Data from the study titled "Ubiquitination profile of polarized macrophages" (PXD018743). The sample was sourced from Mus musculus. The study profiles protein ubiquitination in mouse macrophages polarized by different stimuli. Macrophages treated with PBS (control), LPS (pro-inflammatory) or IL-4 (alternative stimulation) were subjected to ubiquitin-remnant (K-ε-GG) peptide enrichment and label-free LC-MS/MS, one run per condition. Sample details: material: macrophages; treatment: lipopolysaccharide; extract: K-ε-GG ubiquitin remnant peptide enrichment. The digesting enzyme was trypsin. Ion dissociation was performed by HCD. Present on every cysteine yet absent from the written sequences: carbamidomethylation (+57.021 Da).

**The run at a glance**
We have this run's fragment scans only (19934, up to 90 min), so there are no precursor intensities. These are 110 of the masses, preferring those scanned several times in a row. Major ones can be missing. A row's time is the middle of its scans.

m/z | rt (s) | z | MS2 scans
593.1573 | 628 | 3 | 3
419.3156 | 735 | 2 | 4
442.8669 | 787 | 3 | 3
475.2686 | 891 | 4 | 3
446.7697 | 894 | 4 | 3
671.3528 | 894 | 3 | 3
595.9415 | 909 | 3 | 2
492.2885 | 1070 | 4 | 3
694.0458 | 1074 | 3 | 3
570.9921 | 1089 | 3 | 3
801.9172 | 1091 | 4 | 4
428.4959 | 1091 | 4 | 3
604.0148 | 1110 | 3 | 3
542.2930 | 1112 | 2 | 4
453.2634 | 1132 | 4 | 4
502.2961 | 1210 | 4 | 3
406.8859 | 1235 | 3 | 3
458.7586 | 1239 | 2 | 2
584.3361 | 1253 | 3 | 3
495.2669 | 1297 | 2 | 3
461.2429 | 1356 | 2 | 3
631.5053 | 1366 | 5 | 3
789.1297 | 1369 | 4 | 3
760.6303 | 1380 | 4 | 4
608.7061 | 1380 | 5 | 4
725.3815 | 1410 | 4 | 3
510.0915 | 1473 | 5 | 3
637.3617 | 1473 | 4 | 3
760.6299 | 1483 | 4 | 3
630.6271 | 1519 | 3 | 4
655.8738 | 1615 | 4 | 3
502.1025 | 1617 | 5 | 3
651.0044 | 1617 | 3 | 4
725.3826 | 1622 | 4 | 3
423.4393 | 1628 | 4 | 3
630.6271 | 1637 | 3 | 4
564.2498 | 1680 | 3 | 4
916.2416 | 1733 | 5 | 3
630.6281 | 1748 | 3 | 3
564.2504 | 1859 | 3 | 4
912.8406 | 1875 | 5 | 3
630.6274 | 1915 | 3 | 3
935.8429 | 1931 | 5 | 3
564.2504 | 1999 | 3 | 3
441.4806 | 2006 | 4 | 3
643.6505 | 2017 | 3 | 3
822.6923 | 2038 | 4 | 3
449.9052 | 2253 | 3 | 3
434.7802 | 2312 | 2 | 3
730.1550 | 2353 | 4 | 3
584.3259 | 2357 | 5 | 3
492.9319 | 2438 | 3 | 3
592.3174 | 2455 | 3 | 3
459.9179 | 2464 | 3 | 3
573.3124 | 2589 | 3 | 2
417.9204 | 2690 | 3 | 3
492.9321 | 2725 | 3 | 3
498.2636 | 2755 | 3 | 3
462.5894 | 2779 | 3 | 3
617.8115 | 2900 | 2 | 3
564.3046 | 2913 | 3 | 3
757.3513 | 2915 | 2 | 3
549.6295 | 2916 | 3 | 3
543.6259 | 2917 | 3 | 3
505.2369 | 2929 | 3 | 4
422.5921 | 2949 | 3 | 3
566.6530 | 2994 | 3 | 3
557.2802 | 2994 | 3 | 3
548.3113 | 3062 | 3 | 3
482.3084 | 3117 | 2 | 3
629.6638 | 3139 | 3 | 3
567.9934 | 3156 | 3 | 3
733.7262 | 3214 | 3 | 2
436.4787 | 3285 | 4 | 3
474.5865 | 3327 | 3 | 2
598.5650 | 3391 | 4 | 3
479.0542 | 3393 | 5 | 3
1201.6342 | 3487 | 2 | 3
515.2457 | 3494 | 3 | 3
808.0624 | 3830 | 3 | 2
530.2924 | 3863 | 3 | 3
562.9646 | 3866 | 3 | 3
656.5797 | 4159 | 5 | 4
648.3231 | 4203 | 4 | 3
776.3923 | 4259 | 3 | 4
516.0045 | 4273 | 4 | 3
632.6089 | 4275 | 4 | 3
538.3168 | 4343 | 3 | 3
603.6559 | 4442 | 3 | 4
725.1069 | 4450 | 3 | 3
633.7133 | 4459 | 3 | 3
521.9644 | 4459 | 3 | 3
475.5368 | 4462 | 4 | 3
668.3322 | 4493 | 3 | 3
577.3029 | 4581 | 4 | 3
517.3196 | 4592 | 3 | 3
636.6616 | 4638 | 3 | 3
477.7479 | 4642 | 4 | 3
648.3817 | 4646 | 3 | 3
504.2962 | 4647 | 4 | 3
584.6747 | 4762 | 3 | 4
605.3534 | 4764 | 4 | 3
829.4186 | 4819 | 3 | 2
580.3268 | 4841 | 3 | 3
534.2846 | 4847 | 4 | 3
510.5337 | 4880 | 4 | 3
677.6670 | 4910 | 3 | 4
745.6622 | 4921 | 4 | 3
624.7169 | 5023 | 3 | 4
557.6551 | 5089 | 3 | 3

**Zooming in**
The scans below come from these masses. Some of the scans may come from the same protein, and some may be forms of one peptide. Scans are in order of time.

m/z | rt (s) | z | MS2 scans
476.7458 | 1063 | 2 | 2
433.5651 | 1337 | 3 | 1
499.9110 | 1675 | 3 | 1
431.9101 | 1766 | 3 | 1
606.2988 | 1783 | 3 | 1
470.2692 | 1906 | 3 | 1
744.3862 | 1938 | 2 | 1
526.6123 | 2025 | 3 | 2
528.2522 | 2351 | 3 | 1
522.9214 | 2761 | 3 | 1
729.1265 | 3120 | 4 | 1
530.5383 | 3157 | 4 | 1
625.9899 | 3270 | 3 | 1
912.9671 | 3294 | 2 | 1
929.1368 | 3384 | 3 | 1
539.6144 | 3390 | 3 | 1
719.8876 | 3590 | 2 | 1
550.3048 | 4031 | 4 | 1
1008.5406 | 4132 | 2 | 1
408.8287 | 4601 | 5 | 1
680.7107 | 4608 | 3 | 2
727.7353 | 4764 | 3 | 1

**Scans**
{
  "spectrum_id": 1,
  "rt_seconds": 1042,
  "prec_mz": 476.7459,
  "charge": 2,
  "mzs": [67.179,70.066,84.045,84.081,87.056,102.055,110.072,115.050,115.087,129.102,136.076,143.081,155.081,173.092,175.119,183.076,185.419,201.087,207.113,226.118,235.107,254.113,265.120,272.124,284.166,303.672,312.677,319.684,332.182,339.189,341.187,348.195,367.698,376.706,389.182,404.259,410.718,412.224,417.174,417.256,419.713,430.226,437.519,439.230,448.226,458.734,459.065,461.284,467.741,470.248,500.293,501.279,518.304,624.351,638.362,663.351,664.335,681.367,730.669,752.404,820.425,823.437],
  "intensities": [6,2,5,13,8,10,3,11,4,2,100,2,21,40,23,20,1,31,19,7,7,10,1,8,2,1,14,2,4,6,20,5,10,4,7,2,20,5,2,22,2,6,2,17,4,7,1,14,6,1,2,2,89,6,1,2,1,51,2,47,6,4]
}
Candidates, best first:
#1 EAAYTK(+114.04)R (prob. 0.99)
Protein: Thymidine kinase, cytosolic (Tk1, P04184)
Interpreted peaks:
immonium E-H2O 84.045
a1+ 102.055
internal-AA-CO 115.087
immonium Y 136.076
internal-AA 143.081
a2+ 173.092
y1+ 175.119
b2-H2O+ 183.076
b2+ 201.087
internal-AY-CO 207.113
internal-AY 235.107
b3-H2O+ 254.113
internal-YT 265.120
b3+ 272.124
y4-H2O++ 332.182
y4++ 341.187
y5-H2O++ 367.698
y5++ 376.706
y6++ 412.224
b4-H2O+ 417.174
y2+ 417.256
p-H2O++ 467.741
y3-H2O+ 500.293
y3-NH3+ 501.279
y3+ 518.304
y4-H2O+ 663.351
y4-NH3+ 664.335
y4+ 681.367
y5+ 752.404
y6+ 823.437

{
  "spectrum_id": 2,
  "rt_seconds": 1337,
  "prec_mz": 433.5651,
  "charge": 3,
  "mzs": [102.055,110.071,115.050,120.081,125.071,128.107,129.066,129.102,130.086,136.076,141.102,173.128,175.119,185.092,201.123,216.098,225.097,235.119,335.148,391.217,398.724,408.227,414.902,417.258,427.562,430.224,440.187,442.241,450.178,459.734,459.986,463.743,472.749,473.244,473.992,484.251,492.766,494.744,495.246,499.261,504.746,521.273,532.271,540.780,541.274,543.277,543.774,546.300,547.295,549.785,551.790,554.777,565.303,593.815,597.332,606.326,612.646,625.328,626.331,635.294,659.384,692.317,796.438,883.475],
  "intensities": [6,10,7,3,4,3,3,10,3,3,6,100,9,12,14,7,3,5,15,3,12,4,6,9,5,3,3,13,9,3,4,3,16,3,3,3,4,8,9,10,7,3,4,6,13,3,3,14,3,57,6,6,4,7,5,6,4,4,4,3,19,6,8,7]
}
Candidates, best first:
#1 SLTNSHLEK(+114.04)R (prob. 0.99)
Protein: Sodium-coupled neutral amino acid symporter 1 (Slc38a1, Q8K2P7)
Interpreted peaks:
immonium E 102.055
immonium H 110.071
a2+ 173.128
y1+ 175.119
b2+ 201.123
internal-TN 216.098
internal-SH 225.097
y5++ 398.724
y2+ 417.258
p-H2O+++ 427.562
internal-TNSH 440.187
y6++ 442.241
y7++ 499.261
y8-H2O++ 540.780
y8-NH3++ 541.274
y3+ 546.300
y8++ 549.785
y9++ 606.326
y4+ 659.384
y5+ 796.438
y6+ 883.475

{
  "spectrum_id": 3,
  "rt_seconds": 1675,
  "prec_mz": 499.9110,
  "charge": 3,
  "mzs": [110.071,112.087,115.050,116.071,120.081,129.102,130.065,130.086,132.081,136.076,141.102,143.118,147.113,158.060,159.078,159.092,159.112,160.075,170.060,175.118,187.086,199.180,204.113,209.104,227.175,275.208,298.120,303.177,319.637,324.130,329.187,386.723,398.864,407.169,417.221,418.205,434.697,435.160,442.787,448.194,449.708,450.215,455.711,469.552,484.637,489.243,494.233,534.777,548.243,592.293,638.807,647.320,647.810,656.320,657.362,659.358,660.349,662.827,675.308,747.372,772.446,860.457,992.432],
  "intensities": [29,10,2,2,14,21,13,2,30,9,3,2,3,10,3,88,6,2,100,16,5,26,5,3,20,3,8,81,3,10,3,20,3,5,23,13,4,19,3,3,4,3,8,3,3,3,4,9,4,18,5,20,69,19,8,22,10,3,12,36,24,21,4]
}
Candidates, best first:
#1 WQDAHLSK(+114.04)DQR (prob. 0.99)
Protein: DNA-directed RNA polymerase I subunit RPA1 (Polr1a, O35134)
Interpreted peaks:
immonium H 110.071
immonium R-NH3 112.087
immonium W 159.092
y1+ 175.118
internal-AH 209.104
b2-NH3+ 298.120
y2+ 303.177
b5++ 319.637
internal-DAH 324.130
y3+ 418.205
p-NH3+++ 494.233
y8++ 534.777
y9++ 592.293
y10-H2O++ 647.320
y10-NH3++ 647.810
y10++ 656.320
y5+ 747.372
y6+ 860.457

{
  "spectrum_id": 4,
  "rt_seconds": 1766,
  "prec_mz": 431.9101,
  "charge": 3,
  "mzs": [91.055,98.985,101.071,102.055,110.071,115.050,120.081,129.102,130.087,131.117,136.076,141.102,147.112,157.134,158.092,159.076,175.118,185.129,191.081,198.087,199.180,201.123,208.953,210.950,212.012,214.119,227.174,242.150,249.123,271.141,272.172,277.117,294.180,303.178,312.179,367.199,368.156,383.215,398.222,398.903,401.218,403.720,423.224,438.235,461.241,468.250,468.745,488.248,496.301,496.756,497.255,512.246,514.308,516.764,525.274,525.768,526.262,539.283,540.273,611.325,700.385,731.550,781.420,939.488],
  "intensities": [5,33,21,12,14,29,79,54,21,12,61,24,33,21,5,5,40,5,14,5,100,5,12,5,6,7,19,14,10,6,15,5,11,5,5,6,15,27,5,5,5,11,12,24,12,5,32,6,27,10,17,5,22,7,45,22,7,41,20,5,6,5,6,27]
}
Candidates, best first:
#1 IIQSAK(+114.04)TGSFK (prob. 0.99)
Protein: ATP synthase F(0) complex subunit g, mitochondrial (Atp5mg, Q9CPQ8)
Interpreted peaks:
immonium Q 101.071
immonium F 120.081
y1-H2O+ 129.102
y1-NH3+ 130.087
y1+ 147.112
a2+ 199.180
b2+ 227.174
y2+ 294.180
y4+ 438.235
y8-H2O++ 461.241
internal-K(+114.04)TGS 488.248
y9-H2O++ 525.274
y9-NH3++ 525.768
y5+ 539.283
y6+ 781.420
y8+ 939.488

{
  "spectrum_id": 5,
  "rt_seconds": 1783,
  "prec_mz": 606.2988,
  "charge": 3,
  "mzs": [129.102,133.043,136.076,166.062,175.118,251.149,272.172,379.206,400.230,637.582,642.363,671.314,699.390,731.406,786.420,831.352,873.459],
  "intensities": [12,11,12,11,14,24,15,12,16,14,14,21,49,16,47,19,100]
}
Candidates, best first:
#1 LHQEYCLSSGK(+114.04)QPR (prob. 0.99)
Protein: Holliday junction recognition protein (Hjurp, Q6PG16)
Interpreted peaks:
immonium C(cam) 133.043
immonium Y 136.076
y1+ 175.118
b2+ 251.149
y2+ 272.172
b3+ 379.206
y3+ 400.230
y4+ 642.363
b5+ 671.314
y5+ 699.390
y6+ 786.420
b6+ 831.352
y7+ 873.459

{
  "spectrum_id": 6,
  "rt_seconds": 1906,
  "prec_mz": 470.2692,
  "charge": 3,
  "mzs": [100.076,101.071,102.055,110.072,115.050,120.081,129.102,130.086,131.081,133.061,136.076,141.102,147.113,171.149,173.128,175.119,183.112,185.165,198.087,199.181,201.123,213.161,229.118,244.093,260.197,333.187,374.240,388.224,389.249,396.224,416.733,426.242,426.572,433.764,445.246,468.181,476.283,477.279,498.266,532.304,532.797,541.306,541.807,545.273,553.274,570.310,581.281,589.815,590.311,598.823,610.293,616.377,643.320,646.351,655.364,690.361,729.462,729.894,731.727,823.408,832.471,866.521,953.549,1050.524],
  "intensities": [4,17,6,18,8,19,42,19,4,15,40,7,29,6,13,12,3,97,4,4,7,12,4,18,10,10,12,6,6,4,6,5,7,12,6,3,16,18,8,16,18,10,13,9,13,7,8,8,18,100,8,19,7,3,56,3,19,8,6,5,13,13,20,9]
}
Candidates, best first: no peptide assigned

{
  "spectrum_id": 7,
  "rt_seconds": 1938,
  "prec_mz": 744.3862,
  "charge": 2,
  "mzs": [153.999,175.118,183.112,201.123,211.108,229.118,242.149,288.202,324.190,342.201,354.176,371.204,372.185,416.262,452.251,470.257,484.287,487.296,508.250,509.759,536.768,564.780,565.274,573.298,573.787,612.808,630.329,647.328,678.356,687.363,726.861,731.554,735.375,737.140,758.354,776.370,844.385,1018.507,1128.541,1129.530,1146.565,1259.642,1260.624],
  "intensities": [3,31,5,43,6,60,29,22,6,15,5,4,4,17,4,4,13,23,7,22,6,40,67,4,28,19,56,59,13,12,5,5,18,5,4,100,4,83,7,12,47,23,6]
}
Candidates, best first:
#1 EVIQK(+114.04)ECAQIR (prob. 0.99)
Protein: AP-1 complex subunit gamma-like 2 (Ap1g2, O88512)
Interpreted peaks:
y1+ 175.118
a2+ 201.123
b2-H2O+ 211.108
b2+ 229.118
internal-IQ 242.149
y2+ 288.202
b3-H2O+ 324.190
b3+ 342.201
internal-K(+114.04)E-H2O 354.176
internal-QK(+114.04) 371.204
internal-K(+114.04)E 372.185
y3+ 416.262
b4-H2O+ 452.251
b4+ 470.257
internal-IQK(+114.04) 484.287
y4+ 487.296
y7++ 509.759
y8-H2O++ 564.780
y8-NH3++ 565.274
y8++ 573.787
y9++ 630.329
y5+ 647.328
p-H2O++ 735.375
y6-H2O+ 758.354
y6+ 776.370
y7+ 1018.507
y8-NH3+ 1129.530
y8+ 1146.565
y9+ 1259.642

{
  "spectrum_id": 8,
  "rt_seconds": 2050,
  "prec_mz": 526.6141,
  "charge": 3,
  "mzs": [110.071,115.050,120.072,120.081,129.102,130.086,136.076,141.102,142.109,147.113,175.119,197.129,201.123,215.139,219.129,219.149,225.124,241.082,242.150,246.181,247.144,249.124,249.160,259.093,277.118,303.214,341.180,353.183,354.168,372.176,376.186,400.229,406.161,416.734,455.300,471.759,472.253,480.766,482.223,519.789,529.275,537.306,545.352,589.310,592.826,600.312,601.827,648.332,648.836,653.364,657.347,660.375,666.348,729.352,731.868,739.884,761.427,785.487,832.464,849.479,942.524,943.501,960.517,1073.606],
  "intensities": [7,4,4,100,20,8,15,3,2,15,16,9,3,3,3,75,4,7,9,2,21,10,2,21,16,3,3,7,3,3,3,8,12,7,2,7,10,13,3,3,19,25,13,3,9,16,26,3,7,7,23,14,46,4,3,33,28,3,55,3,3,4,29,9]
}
Candidates, best first:
#1 VFEELQATDK(+114.04)KR (prob. 0.70)
#2 VFEELQATDKK(+114.04)R (prob. 0.25)
Positional isomers that this scan does not fully resolve.
Protein: Nuclear pore complex protein Nup107 (Nup107, Q8BH74)
Interpreted peaks for the leading candidate:
immonium F 120.081
y1+ 175.119
a2+ 219.149
internal-EE-H2O 241.082
internal-LQ 242.150
b2+ 247.144
internal-FE-CO 249.124
internal-EE 259.093
internal-FE 277.118
y2+ 303.214
internal-EEL-H2O 354.168
internal-EEL 372.176
b3+ 376.186
internal-FEE 406.161
y6++ 416.734
y7-H2O++ 471.759
y7-NH3++ 472.253
y7++ 480.766
y8++ 537.306
y3+ 545.352
y9-H2O++ 592.826
y9++ 601.827
y10-H2O++ 657.347
y4+ 660.375
y10++ 666.348
b6-NH3+ 729.352
y11++ 739.884
y5+ 761.427
y6+ 832.464
y7-NH3+ 943.501
y7+ 960.517
y8+ 1073.606

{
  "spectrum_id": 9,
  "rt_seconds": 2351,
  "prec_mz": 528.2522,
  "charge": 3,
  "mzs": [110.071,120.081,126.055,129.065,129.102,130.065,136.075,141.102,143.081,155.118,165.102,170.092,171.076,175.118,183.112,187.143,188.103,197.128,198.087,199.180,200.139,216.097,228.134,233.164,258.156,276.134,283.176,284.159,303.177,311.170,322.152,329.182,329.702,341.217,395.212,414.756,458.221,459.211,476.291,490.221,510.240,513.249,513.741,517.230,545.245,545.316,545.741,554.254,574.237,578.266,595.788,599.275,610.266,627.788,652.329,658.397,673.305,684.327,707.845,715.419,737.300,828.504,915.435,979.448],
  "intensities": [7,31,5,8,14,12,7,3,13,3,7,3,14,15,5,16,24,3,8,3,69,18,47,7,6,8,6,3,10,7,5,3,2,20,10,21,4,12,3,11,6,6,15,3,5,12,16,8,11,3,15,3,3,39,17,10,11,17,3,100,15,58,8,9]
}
Candidates, best first:
#1 NTLFQK(+114.04)YDHM(+15.99)R (prob. 0.99)
Protein: AP-1 complex subunit gamma-like 2 (Ap1g2, O88512)
Interpreted peaks:
immonium H 110.071
immonium F 120.081
immonium Y 136.075
y1+ 175.118
a2+ 188.103
b2-H2O+ 198.087
b2+ 216.097
y2-CH4SO+ 258.156
b3-H2O+ 311.170
y2+ 322.152
b3+ 329.182
y3-CH4SO+ 395.212
y6-CH4SO++ 458.221
y3+ 459.211
y6++ 490.221
y4-CH4SO+ 510.240
y7-H2O++ 545.245
y7-NH3++ 545.741
y7++ 554.254
y4+ 574.237
y8-CH4SO++ 595.788
y8++ 627.788
y9-CH4SO++ 652.329
y5-CH4SO+ 673.305
y9++ 684.327
y5+ 737.300
y6-CH4SO+ 915.435
y6+ 979.448

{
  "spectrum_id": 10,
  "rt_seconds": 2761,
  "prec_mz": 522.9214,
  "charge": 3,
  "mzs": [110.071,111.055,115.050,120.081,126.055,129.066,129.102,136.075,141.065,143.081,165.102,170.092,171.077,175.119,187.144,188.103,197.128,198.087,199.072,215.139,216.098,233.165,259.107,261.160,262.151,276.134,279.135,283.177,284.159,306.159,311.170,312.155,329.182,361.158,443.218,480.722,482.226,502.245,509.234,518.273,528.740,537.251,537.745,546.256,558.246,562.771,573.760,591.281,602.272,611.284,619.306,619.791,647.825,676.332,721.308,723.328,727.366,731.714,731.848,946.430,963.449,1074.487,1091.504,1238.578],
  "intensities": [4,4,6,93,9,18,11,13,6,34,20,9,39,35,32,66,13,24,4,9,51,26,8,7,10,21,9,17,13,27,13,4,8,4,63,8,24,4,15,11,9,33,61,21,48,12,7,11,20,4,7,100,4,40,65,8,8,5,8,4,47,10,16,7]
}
Relative to scan 9, the neutral mass is about 15.99 Da lighter. Shared peaks include that scan's b2+, b3+ and y1+. Shifted by that mass: scan 9's y2+ to 306.159, y3+ to 443.218, y4+ to 558.246, y5+ to 721.308, y6+ to 963.449.
Candidates, best first:
#1 NTLFQK(+114.04)YDHMR (prob. 0.99)
Protein: AP-1 complex subunit gamma-like 2 (Ap1g2, O88512)
Interpreted peaks:
immonium H 110.071
immonium F 120.081
immonium Y 136.075
y1+ 175.119
internal-TL-CO 187.144
a2+ 188.103
internal-TL-H2O 197.128
b2-H2O+ 198.087
b2-NH3+ 199.072
internal-TL 215.139
b2+ 216.098
internal-LF-CO 233.165
internal-LF 261.160
internal-FQ 276.134
y2+ 306.159
b3-H2O+ 311.170
b3-NH3+ 312.155
b3+ 329.182
y5++ 361.158
y3+ 443.218
y6++ 482.226
internal-FQK(+114.04) 518.273
y7-H2O++ 537.251
y7-NH3++ 537.745
y7++ 546.256
y4+ 558.246
b8++ 562.771
y8++ 619.791
y9++ 676.332
y5+ 721.308
y6+ 963.449
y7-NH3+ 1074.487
y7+ 1091.504
y8+ 1238.578

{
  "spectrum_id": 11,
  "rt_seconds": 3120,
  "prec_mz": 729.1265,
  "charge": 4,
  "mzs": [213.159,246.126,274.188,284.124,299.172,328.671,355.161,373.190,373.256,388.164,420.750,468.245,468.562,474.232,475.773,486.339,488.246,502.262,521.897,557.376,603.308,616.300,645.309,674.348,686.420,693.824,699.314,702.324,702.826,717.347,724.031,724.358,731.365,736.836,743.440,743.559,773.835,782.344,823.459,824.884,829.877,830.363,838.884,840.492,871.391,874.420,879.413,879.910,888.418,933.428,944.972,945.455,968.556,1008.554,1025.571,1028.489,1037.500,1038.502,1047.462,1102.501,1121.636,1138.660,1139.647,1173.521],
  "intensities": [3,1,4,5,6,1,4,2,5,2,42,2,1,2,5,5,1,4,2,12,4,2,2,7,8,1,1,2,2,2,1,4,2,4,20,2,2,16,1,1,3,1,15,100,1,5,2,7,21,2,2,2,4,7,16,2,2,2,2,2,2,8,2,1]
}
Candidates, best first:
#1 KSSAQTAGSDNK(+114.04)NCLVLGQPGEALVVR (prob. 0.99)
Protein: Thymidine kinase, cytosolic (Tk1, P04184)
Interpreted peaks:
internal-LV 213.159
y2+ 274.188
internal-PGE 284.124
internal-LGQ 299.172
b7-H2O++ 328.671
internal-PGEA 355.161
internal-CLV 373.190
y3+ 373.256
internal-NCL 388.164
y8++ 420.750
internal-PGEAL 468.245
b13+++ 468.562
y9-H2O++ 475.773
y4+ 486.339
b5+ 502.262
b14+++ 521.897
y5+ 557.376
b6+ 603.308
b12++ 645.309
b7+ 674.348
y6+ 686.420
b13-NH3++ 693.824
b13++ 702.324
b13++ 13C 702.826
b20+++ 724.358
b8+ 731.365
y7+ 743.440
b14-NH3++ 773.835
b14++ 782.344
y8-NH3+ 823.459
b15-H2O++ 829.877
b15-NH3++ 830.363
b15++ 838.884
y8+ 840.492
b16-H2O++ 879.413
b16-NH3++ 879.910
b16++ 888.418
b10+ 933.428
b17++ 944.972
y9+ 968.556
y10-NH3+ 1008.554
y10+ 1025.571
b19-H2O++ 1028.489
b19++ 1037.500
b11+ 1047.462
y11-NH3+ 1121.636
y11+ 1138.660

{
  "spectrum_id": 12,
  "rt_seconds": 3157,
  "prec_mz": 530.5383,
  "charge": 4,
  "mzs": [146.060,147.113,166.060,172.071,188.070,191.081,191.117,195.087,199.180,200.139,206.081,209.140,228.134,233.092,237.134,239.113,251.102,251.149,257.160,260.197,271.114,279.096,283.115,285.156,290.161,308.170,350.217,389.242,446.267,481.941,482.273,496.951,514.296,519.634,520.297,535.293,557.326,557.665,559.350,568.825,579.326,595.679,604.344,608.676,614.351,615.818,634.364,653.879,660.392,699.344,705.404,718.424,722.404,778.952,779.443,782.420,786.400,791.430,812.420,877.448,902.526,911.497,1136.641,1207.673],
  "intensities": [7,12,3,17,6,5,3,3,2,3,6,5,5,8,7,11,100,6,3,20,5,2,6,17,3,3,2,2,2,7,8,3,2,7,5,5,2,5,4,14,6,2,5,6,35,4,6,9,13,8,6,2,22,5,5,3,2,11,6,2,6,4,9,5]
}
Candidates, best first:
#1 DYGNLLHVAPHK(+114.04)TGLELK (prob. 0.99)
Protein: Holliday junction recognition protein (Hjurp, Q6PG16)
Interpreted peaks:
y1+ 147.113
internal-GN 172.071
internal-NL-CO 200.139
internal-HV-CO 209.140
internal-NL 228.134
internal-HV 237.134
a2+ 251.102
internal-LH 251.149
y2+ 260.197
b2+ 279.096
internal-GNL 285.156
internal-HVA 308.170
internal-LHV 350.217
y3+ 389.242
y12+++ 481.941
y12+++ 13C 482.273
internal-K(+114.04)TGL 514.296
y13+++ 519.634
y8++ 520.297
y14+++ 557.326
y5+ 559.350
y9++ 568.825
y10++ 604.344
y16+++ 614.351
y11++ 653.879
y6+ 660.392
y12++ 722.404
y13++ 778.952
y7+ 902.526
y9+ 1136.641
y10+ 1207.673

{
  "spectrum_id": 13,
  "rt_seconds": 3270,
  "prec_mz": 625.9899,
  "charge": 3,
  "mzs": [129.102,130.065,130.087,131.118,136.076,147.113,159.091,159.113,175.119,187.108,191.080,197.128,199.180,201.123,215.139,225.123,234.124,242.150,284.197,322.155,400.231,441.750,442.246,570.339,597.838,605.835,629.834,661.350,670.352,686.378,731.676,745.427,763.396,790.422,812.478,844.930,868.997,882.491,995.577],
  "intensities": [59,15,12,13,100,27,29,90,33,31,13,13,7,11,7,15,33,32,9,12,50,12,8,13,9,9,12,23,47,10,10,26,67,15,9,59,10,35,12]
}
Candidates, best first:
#1 SVYWENTLHSLK(+114.04)QR picked at isotope +1 (prob. 0.99)
Protein: Nuclear pore complex protein Nup107 (Nup107, Q8BH74)
Interpreted peaks:
immonium Y 136.076
immonium W 159.091
a2+ 159.113
y1+ 175.119
b2+ 187.108
internal-TL-H2O 197.128
internal-SL 201.123
internal-TL 215.139
y6++ 441.750
y9++ 605.835
y10-H2O++ 661.350
y10++ 670.352
y5+ 745.427
y11++ 763.396
y12++ 844.930
y6+ 882.491
y7+ 995.577

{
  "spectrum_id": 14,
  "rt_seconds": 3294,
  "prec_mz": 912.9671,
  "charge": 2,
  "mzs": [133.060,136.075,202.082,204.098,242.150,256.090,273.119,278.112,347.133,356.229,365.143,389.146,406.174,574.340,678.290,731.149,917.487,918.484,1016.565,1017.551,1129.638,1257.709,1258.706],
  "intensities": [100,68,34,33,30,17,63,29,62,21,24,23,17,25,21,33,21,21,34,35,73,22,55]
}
Candidates, best first:
#1 K(+114.04)LFASQQVLQYNSAN (prob. 0.99)
Protein: Thymidine kinase, cytosolic (Tk1, P04184)
Interpreted peaks:
y1+ 133.060
immonium Y 136.075
internal-NS 202.082
y2+ 204.098
internal-LQ 242.150
y3-H2O+ 273.119
internal-YN 278.112
internal-YNS-H2O 347.133
b2+ 356.229
internal-YNS 365.143
internal-QYN 406.174
b4+ 574.340
y6-H2O+ 678.290
b7+ 917.487
b7+ 13C 918.484
b8+ 1016.565
b9+ 1129.638
b10+ 1257.709

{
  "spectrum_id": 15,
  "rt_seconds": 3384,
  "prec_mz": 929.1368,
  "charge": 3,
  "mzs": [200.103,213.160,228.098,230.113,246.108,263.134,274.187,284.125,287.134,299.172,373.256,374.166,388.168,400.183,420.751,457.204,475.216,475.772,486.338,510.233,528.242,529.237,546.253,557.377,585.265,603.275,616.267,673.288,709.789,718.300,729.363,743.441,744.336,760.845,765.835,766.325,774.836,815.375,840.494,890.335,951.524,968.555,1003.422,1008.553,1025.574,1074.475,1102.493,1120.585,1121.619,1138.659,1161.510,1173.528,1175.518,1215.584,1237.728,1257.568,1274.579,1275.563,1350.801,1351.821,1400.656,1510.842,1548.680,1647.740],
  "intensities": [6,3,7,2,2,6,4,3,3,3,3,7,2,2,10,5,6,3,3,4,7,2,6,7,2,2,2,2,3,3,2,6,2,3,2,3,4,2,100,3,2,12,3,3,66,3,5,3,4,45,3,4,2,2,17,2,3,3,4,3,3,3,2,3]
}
Compared with scan 11, the neutral mass is about 128.09 Da lighter. Recurring here: that scan's y4+, y5+, y7+, y8+, y8++, y9+, y10+ and y11+. Moved by the same mass, divided by the ion's charge: that scan's b5+ to 374.166 (b4+ here), b6+ to 475.216 (b5+ here), b7+ to 546.253 (b6+ here), b8+ to 603.275 (b7+ here), b14++ to 718.300 (b13++ here).
Candidates, best first:
#1 SSAQTAGSDNK(+114.04)NCLVLGQPGEALVVR (prob. 0.99)
Protein: Thymidine kinase, cytosolic (Tk1, P04184)
Interpreted peaks:
internal-AQ 200.103
internal-LV 213.160
b3-H2O+ 228.098
internal-QT 230.113
b3+ 246.108
y2+ 274.187
internal-PGE 284.125
internal-SAQ 287.134
internal-LGQ 299.172
y3+ 373.256
b4+ 374.166
internal-NCL 388.168
y8++ 420.751
b5-H2O+ 457.204
b5+ 475.216
y9-H2O++ 475.772
y4+ 486.338
b6-H2O+ 528.242
b6+ 546.253
y5+ 557.377
b7-H2O+ 585.265
b7+ 603.275
b8-NH3+ 673.288
b13-NH3++ 709.789
b13++ 718.300
y7+ 743.441
b14-H2O++ 765.835
b14-NH3++ 766.325
b14++ 774.836
b15-H2O++ 815.375
y8+ 840.494
y9-NH3+ 951.524
y9+ 968.555
y10-NH3+ 1008.553
y10+ 1025.574
y20++ 1120.585
y11-NH3+ 1121.619
y11+ 1138.659
b11+ 1161.510
y12+ 1237.728
b12+ 1275.563
y13+ 1350.801
y14+ 1510.842
b14+ 1548.680
b15+ 1647.740

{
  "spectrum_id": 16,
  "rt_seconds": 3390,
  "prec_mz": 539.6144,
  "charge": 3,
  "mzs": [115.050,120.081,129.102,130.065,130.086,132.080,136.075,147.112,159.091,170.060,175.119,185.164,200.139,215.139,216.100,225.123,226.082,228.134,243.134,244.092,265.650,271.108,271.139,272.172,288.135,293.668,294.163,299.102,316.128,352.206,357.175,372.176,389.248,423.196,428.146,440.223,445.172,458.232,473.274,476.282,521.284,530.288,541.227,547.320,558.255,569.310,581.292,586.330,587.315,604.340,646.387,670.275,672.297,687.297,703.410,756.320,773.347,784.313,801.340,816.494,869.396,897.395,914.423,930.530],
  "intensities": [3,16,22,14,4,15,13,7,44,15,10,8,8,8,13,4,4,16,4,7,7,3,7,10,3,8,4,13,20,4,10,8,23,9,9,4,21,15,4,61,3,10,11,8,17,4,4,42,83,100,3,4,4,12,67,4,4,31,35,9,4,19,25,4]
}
Candidates, best first: unidentified

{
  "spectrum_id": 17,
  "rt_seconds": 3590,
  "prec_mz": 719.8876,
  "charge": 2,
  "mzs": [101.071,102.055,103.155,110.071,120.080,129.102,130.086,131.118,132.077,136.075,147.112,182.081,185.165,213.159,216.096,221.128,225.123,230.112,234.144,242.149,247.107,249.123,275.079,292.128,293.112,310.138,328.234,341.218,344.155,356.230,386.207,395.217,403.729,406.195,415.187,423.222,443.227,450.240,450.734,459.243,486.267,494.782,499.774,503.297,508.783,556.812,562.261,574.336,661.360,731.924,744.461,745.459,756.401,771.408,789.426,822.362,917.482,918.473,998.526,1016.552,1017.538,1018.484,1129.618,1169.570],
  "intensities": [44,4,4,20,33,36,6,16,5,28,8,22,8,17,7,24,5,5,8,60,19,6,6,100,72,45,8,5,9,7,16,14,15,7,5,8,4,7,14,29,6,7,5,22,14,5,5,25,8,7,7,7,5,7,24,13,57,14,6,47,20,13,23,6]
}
Compared with scan 14, this peptide measures about 386.16 Da lighter. Recurring here: scan 14's b2+, b4+, b7+, b8+ and b9+.
Candidates, best first:
#1 K(+114.04)LFASQQVLQY (prob. 0.99)
Protein: Thymidine kinase, cytosolic (Tk1, P04184)
Interpreted peaks:
immonium Q 101.071
immonium F 120.080
immonium Y 136.075
y1+ 182.081
internal-VL-CO 185.165
internal-VL 213.159
internal-SQ 216.096
internal-LQ 242.149
y2-H2O+ 292.128
y2-NH3+ 293.112
y2+ 310.138
a2+ 328.234
internal-QVL 341.218
internal-SQQ 344.155
b2+ 356.230
b6-H2O++ 386.207
b6++ 395.217
y3-NH3+ 406.195
y3+ 423.222
internal-SQQV 443.227
b7-H2O++ 450.240
b7-NH3++ 450.734
b7++ 459.243
b3-NH3+ 486.267
b8-H2O++ 499.774
b3+ 503.297
b8++ 508.783
b9-NH3++ 556.812
b4+ 574.336
b5+ 661.360
b6-H2O+ 771.408
b6+ 789.426
b7+ 917.482
y8-H2O+ 918.473
b8-H2O+ 998.526
b8+ 1016.552
b9+ 1129.618

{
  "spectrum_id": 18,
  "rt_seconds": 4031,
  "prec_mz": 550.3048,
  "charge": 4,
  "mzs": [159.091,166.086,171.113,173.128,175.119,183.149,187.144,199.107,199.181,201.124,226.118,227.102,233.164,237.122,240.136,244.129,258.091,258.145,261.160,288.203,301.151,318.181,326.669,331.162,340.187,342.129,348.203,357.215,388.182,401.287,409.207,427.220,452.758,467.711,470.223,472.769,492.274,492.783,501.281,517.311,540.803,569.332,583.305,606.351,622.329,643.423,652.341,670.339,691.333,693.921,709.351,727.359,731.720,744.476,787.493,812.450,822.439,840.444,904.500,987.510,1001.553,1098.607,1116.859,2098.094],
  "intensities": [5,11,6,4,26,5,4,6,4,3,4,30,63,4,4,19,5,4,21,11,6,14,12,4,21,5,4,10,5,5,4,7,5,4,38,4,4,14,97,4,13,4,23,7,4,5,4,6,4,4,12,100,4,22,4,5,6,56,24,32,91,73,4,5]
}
Candidates, best first:
#1 KDPELSGIFLPPCTK(+114.04)LLR (prob. 0.99)
Protein: AP-1 complex subunit gamma-like 2 (Ap1g2, O88512)
Interpreted peaks:
internal-GI 171.113
internal-LS-CO 173.128
y1+ 175.119
internal-LS 201.124
b2-H2O+ 226.118
b2-NH3+ 227.102
internal-IF-CO 233.164
internal-LSG-H2O 240.136
b2+ 244.129
internal-PC 258.091
internal-LSG 258.145
internal-IF 261.160
y2+ 288.203
internal-GIF 318.181
b6-H2O++ 326.669
internal-PEL 340.187
internal-DPE 342.129
y3+ 401.287
internal-PELS 427.220
y6++ 452.758
b4+ 470.223
y7-H2O++ 492.274
y7++ 501.281
y8-H2O++ 540.803
b5+ 583.305
y9++ 606.351
y4+ 643.423
b6+ 670.339
b7-H2O+ 709.351
b7+ 727.359
y5+ 744.476
a8+ 812.450
b8-H2O+ 822.439
b8+ 840.444
y6+ 904.500
b9+ 987.510
y7+ 1001.553
y8+ 1098.607

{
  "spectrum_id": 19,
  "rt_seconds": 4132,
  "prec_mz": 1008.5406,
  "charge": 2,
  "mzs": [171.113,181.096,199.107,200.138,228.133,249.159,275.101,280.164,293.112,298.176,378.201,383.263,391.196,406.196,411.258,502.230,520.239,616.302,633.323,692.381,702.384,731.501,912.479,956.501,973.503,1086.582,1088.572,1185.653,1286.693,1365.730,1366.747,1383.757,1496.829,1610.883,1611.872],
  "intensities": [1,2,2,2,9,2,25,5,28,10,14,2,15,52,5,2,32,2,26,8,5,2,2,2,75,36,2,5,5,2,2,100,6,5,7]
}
Candidates, best first:
#1 (+42.01)-SYINLPTVLPSSPSK(+114.04)TR (prob. 0.99)
Protein: Thymidine kinase, cytosolic (Tk1, P04184)
Interpreted peaks:
internal-PT-CO 171.113
internal-PT-H2O 181.096
internal-PT 199.107
internal-IN-CO 200.138
internal-IN 228.133
b2-H2O+ 275.101
internal-PTV-H2O 280.164
b2+ 293.112
internal-PTV 298.176
a3+ 378.201
internal-YIN 391.196
b3+ 406.196
internal-LPTV 411.258
b4-H2O+ 502.230
b4+ 520.239
b5-NH3+ 616.302
b5+ 633.323
y12++ 692.381
y5+ 702.384
b8-H2O+ 912.479
y8+ 973.503
y9+ 1086.582
y10+ 1185.653
y11+ 1286.693
y12-H2O+ 1365.730
y12+ 1383.757
y13+ 1496.829
y14+ 1610.883

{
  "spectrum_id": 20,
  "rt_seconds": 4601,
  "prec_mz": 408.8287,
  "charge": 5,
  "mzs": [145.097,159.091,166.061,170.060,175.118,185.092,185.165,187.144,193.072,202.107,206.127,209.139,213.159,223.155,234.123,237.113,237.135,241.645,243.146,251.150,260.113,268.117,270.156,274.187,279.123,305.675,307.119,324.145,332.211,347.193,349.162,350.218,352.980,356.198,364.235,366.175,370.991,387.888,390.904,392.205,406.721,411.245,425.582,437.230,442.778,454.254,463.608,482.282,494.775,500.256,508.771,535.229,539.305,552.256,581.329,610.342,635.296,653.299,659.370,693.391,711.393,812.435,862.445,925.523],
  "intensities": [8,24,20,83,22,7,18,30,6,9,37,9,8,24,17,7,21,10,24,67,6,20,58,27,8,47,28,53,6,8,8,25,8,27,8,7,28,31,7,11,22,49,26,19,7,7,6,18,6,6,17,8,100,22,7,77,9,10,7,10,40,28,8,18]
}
Candidates, best first:
#1 WHIDTILHVLTTAGAHVR (prob. 0.99)
Protein: AP-1 complex subunit gamma-like 2 (Ap1g2, O88512)
Interpreted peaks:
immonium W 159.091
y1+ 175.118
internal-VL-CO 185.165
y3++ 206.127
internal-HV-CO 209.139
internal-VL 213.159
internal-HI-CO 223.155
internal-HV 237.135
y4++ 241.645
internal-HI 251.150
y5++ 270.156
y2+ 274.187
y6++ 305.675
b2+ 324.145
y7-H2O++ 347.193
internal-LHV 350.218
y7++ 356.198
internal-ILH 364.235
internal-HID 366.175
y11+++ 387.888
y8++ 406.721
y3+ 411.245
y12+++ 425.582
b3+ 437.230
y4+ 482.282
b8++ 508.771
y5+ 539.305
b4+ 552.256
y11++ 581.329
y6+ 610.342
b5-H2O+ 635.296
b5+ 653.299
y7+ 711.393
y8+ 812.435
y9+ 925.523

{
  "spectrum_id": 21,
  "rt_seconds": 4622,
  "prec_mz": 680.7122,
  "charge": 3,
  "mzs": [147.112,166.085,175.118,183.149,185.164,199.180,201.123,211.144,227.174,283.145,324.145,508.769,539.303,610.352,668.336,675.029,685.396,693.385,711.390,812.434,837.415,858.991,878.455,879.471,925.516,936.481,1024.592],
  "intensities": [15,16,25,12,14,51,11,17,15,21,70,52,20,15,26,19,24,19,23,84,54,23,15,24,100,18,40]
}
The same neutral mass as scan 20, at another charge and at about the same time. Shared peaks include that scan's b2+, b8++, y1+, y5+, y7+, y8+ and y9+.
Candidates, best first:
#1 WHIDTILHVLTTAGAHVR (prob. 0.99)
Protein: AP-1 complex subunit gamma-like 2 (Ap1g2, O88512)
Interpreted peaks:
y1+ 175.118
internal-IL-CO 199.180
internal-IL 227.174
b2+ 324.145
b8++ 508.769
y5+ 539.303
p-NH3+++ 675.029
y7-H2O+ 693.385
y7+ 711.390
y8+ 812.434
y16++ 858.991
b7+ 879.471
y9+ 925.516
y10+ 1024.592

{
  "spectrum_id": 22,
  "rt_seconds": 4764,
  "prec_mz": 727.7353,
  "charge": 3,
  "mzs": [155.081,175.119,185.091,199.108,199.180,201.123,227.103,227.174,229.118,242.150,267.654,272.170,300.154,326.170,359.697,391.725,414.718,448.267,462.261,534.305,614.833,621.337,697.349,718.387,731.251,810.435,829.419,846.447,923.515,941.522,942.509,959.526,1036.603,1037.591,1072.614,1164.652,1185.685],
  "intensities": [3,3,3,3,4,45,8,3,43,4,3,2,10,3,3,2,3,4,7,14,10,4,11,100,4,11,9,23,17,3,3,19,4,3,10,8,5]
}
Candidates, best first:
#1 DLAPEVEK(+114.04)LLLQPSPYVR (prob. 0.99)
Protein: AP-1 complex subunit gamma-like 2 (Ap1g2, O88512)
Interpreted peaks:
y1+ 175.119
internal-PS 185.091
internal-PE-CO 199.108
internal-LL-CO 199.180
a2+ 201.123
internal-PE 227.103
internal-LL 227.174
b2+ 229.118
internal-LQ 242.150
y4++ 267.654
b3+ 300.154
internal-PEV 326.170
y6++ 359.697
y7-H2O++ 414.718
y4+ 534.305
y5+ 621.337
internal-PEVEK(+114.04) 697.349
y6+ 718.387
internal-PEVEK(+114.04)L 810.435
y7-NH3+ 829.419
y7+ 846.447
y15++ 941.522
y8-NH3+ 942.509
y8+ 959.526
y9+ 1072.614
y10+ 1185.685

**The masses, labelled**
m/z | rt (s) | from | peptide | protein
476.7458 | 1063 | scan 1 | EAAYTK(+114.04)R | Tk1
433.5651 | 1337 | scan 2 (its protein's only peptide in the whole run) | SLTNSHLEK(+114.04)R | Slc38a1 (rests on one peptide)
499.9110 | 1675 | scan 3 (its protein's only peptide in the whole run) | WQDAHLSK(+114.04)DQR | Polr1a (rests on one peptide)
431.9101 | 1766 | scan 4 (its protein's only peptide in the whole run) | IIQSAK(+114.04)TGSFK | Atp5mg (rests on one peptide)
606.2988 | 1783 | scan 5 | LHQEYCLSSGK(+114.04)QPR | Hjurp
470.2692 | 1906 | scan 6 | no label | -
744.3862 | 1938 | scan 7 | EVIQK(+114.04)ECAQIR | Ap1g2
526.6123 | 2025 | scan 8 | VFEELQATDK(+114.04)KR (site uncertain) | Nup107
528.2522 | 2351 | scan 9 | NTLFQK(+114.04)YDHM(+15.99)R | Ap1g2
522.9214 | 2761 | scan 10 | NTLFQK(+114.04)YDHMR | Ap1g2
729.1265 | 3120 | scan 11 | KSSAQTAGSDNK(+114.04)NCLVLGQPGEALVVR | Tk1
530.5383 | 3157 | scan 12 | DYGNLLHVAPHK(+114.04)TGLELK | Hjurp
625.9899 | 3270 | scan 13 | SVYWENTLHSLK(+114.04)QR picked at isotope +1 | Nup107
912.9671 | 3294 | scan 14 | K(+114.04)LFASQQVLQYNSAN | Tk1
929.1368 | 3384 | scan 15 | SSAQTAGSDNK(+114.04)NCLVLGQPGEALVVR | Tk1
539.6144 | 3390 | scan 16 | no label | -
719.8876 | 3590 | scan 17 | K(+114.04)LFASQQVLQY | Tk1
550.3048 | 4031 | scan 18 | KDPELSGIFLPPCTK(+114.04)LLR | Ap1g2
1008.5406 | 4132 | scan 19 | (+42.01)-SYINLPTVLPSSPSK(+114.04)TR | Tk1
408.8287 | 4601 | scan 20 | WHIDTILHVLTTAGAHVR | Ap1g2
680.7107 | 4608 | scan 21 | WHIDTILHVLTTAGAHVR | Ap1g2
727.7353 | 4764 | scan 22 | DLAPEVEK(+114.04)LLLQPSPYVR | Ap1g2

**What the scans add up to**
- Scans 1, 11, 14, 15, 17 and 19: 6 peptides of Thymidine kinase, cytosolic (Tk1, P04184). These scans cover residues 2-18, 159-165 and 192-233 of its 233 residues.
- Scans 5 and 12: 2 peptides of Holliday junction recognition protein (Hjurp, Q6PG16). These scans cover residues 324-341 and 417-430 of its 667 residues.
- Scans 7, 9, 10, 18, 20, 21 and 22: 5 peptides of AP-1 complex subunit gamma-like 2 (Ap1g2, O88512). These scans cover residues 26-36, 138-155, 168-185, 418-435 and 568-578 of its 791 residues.
- Scans 8 and 13: 2 peptides of Nuclear pore complex protein Nup107 (Nup107, Q8BH74). These scans cover residues 295-308 and 493-504 of its 926 residues.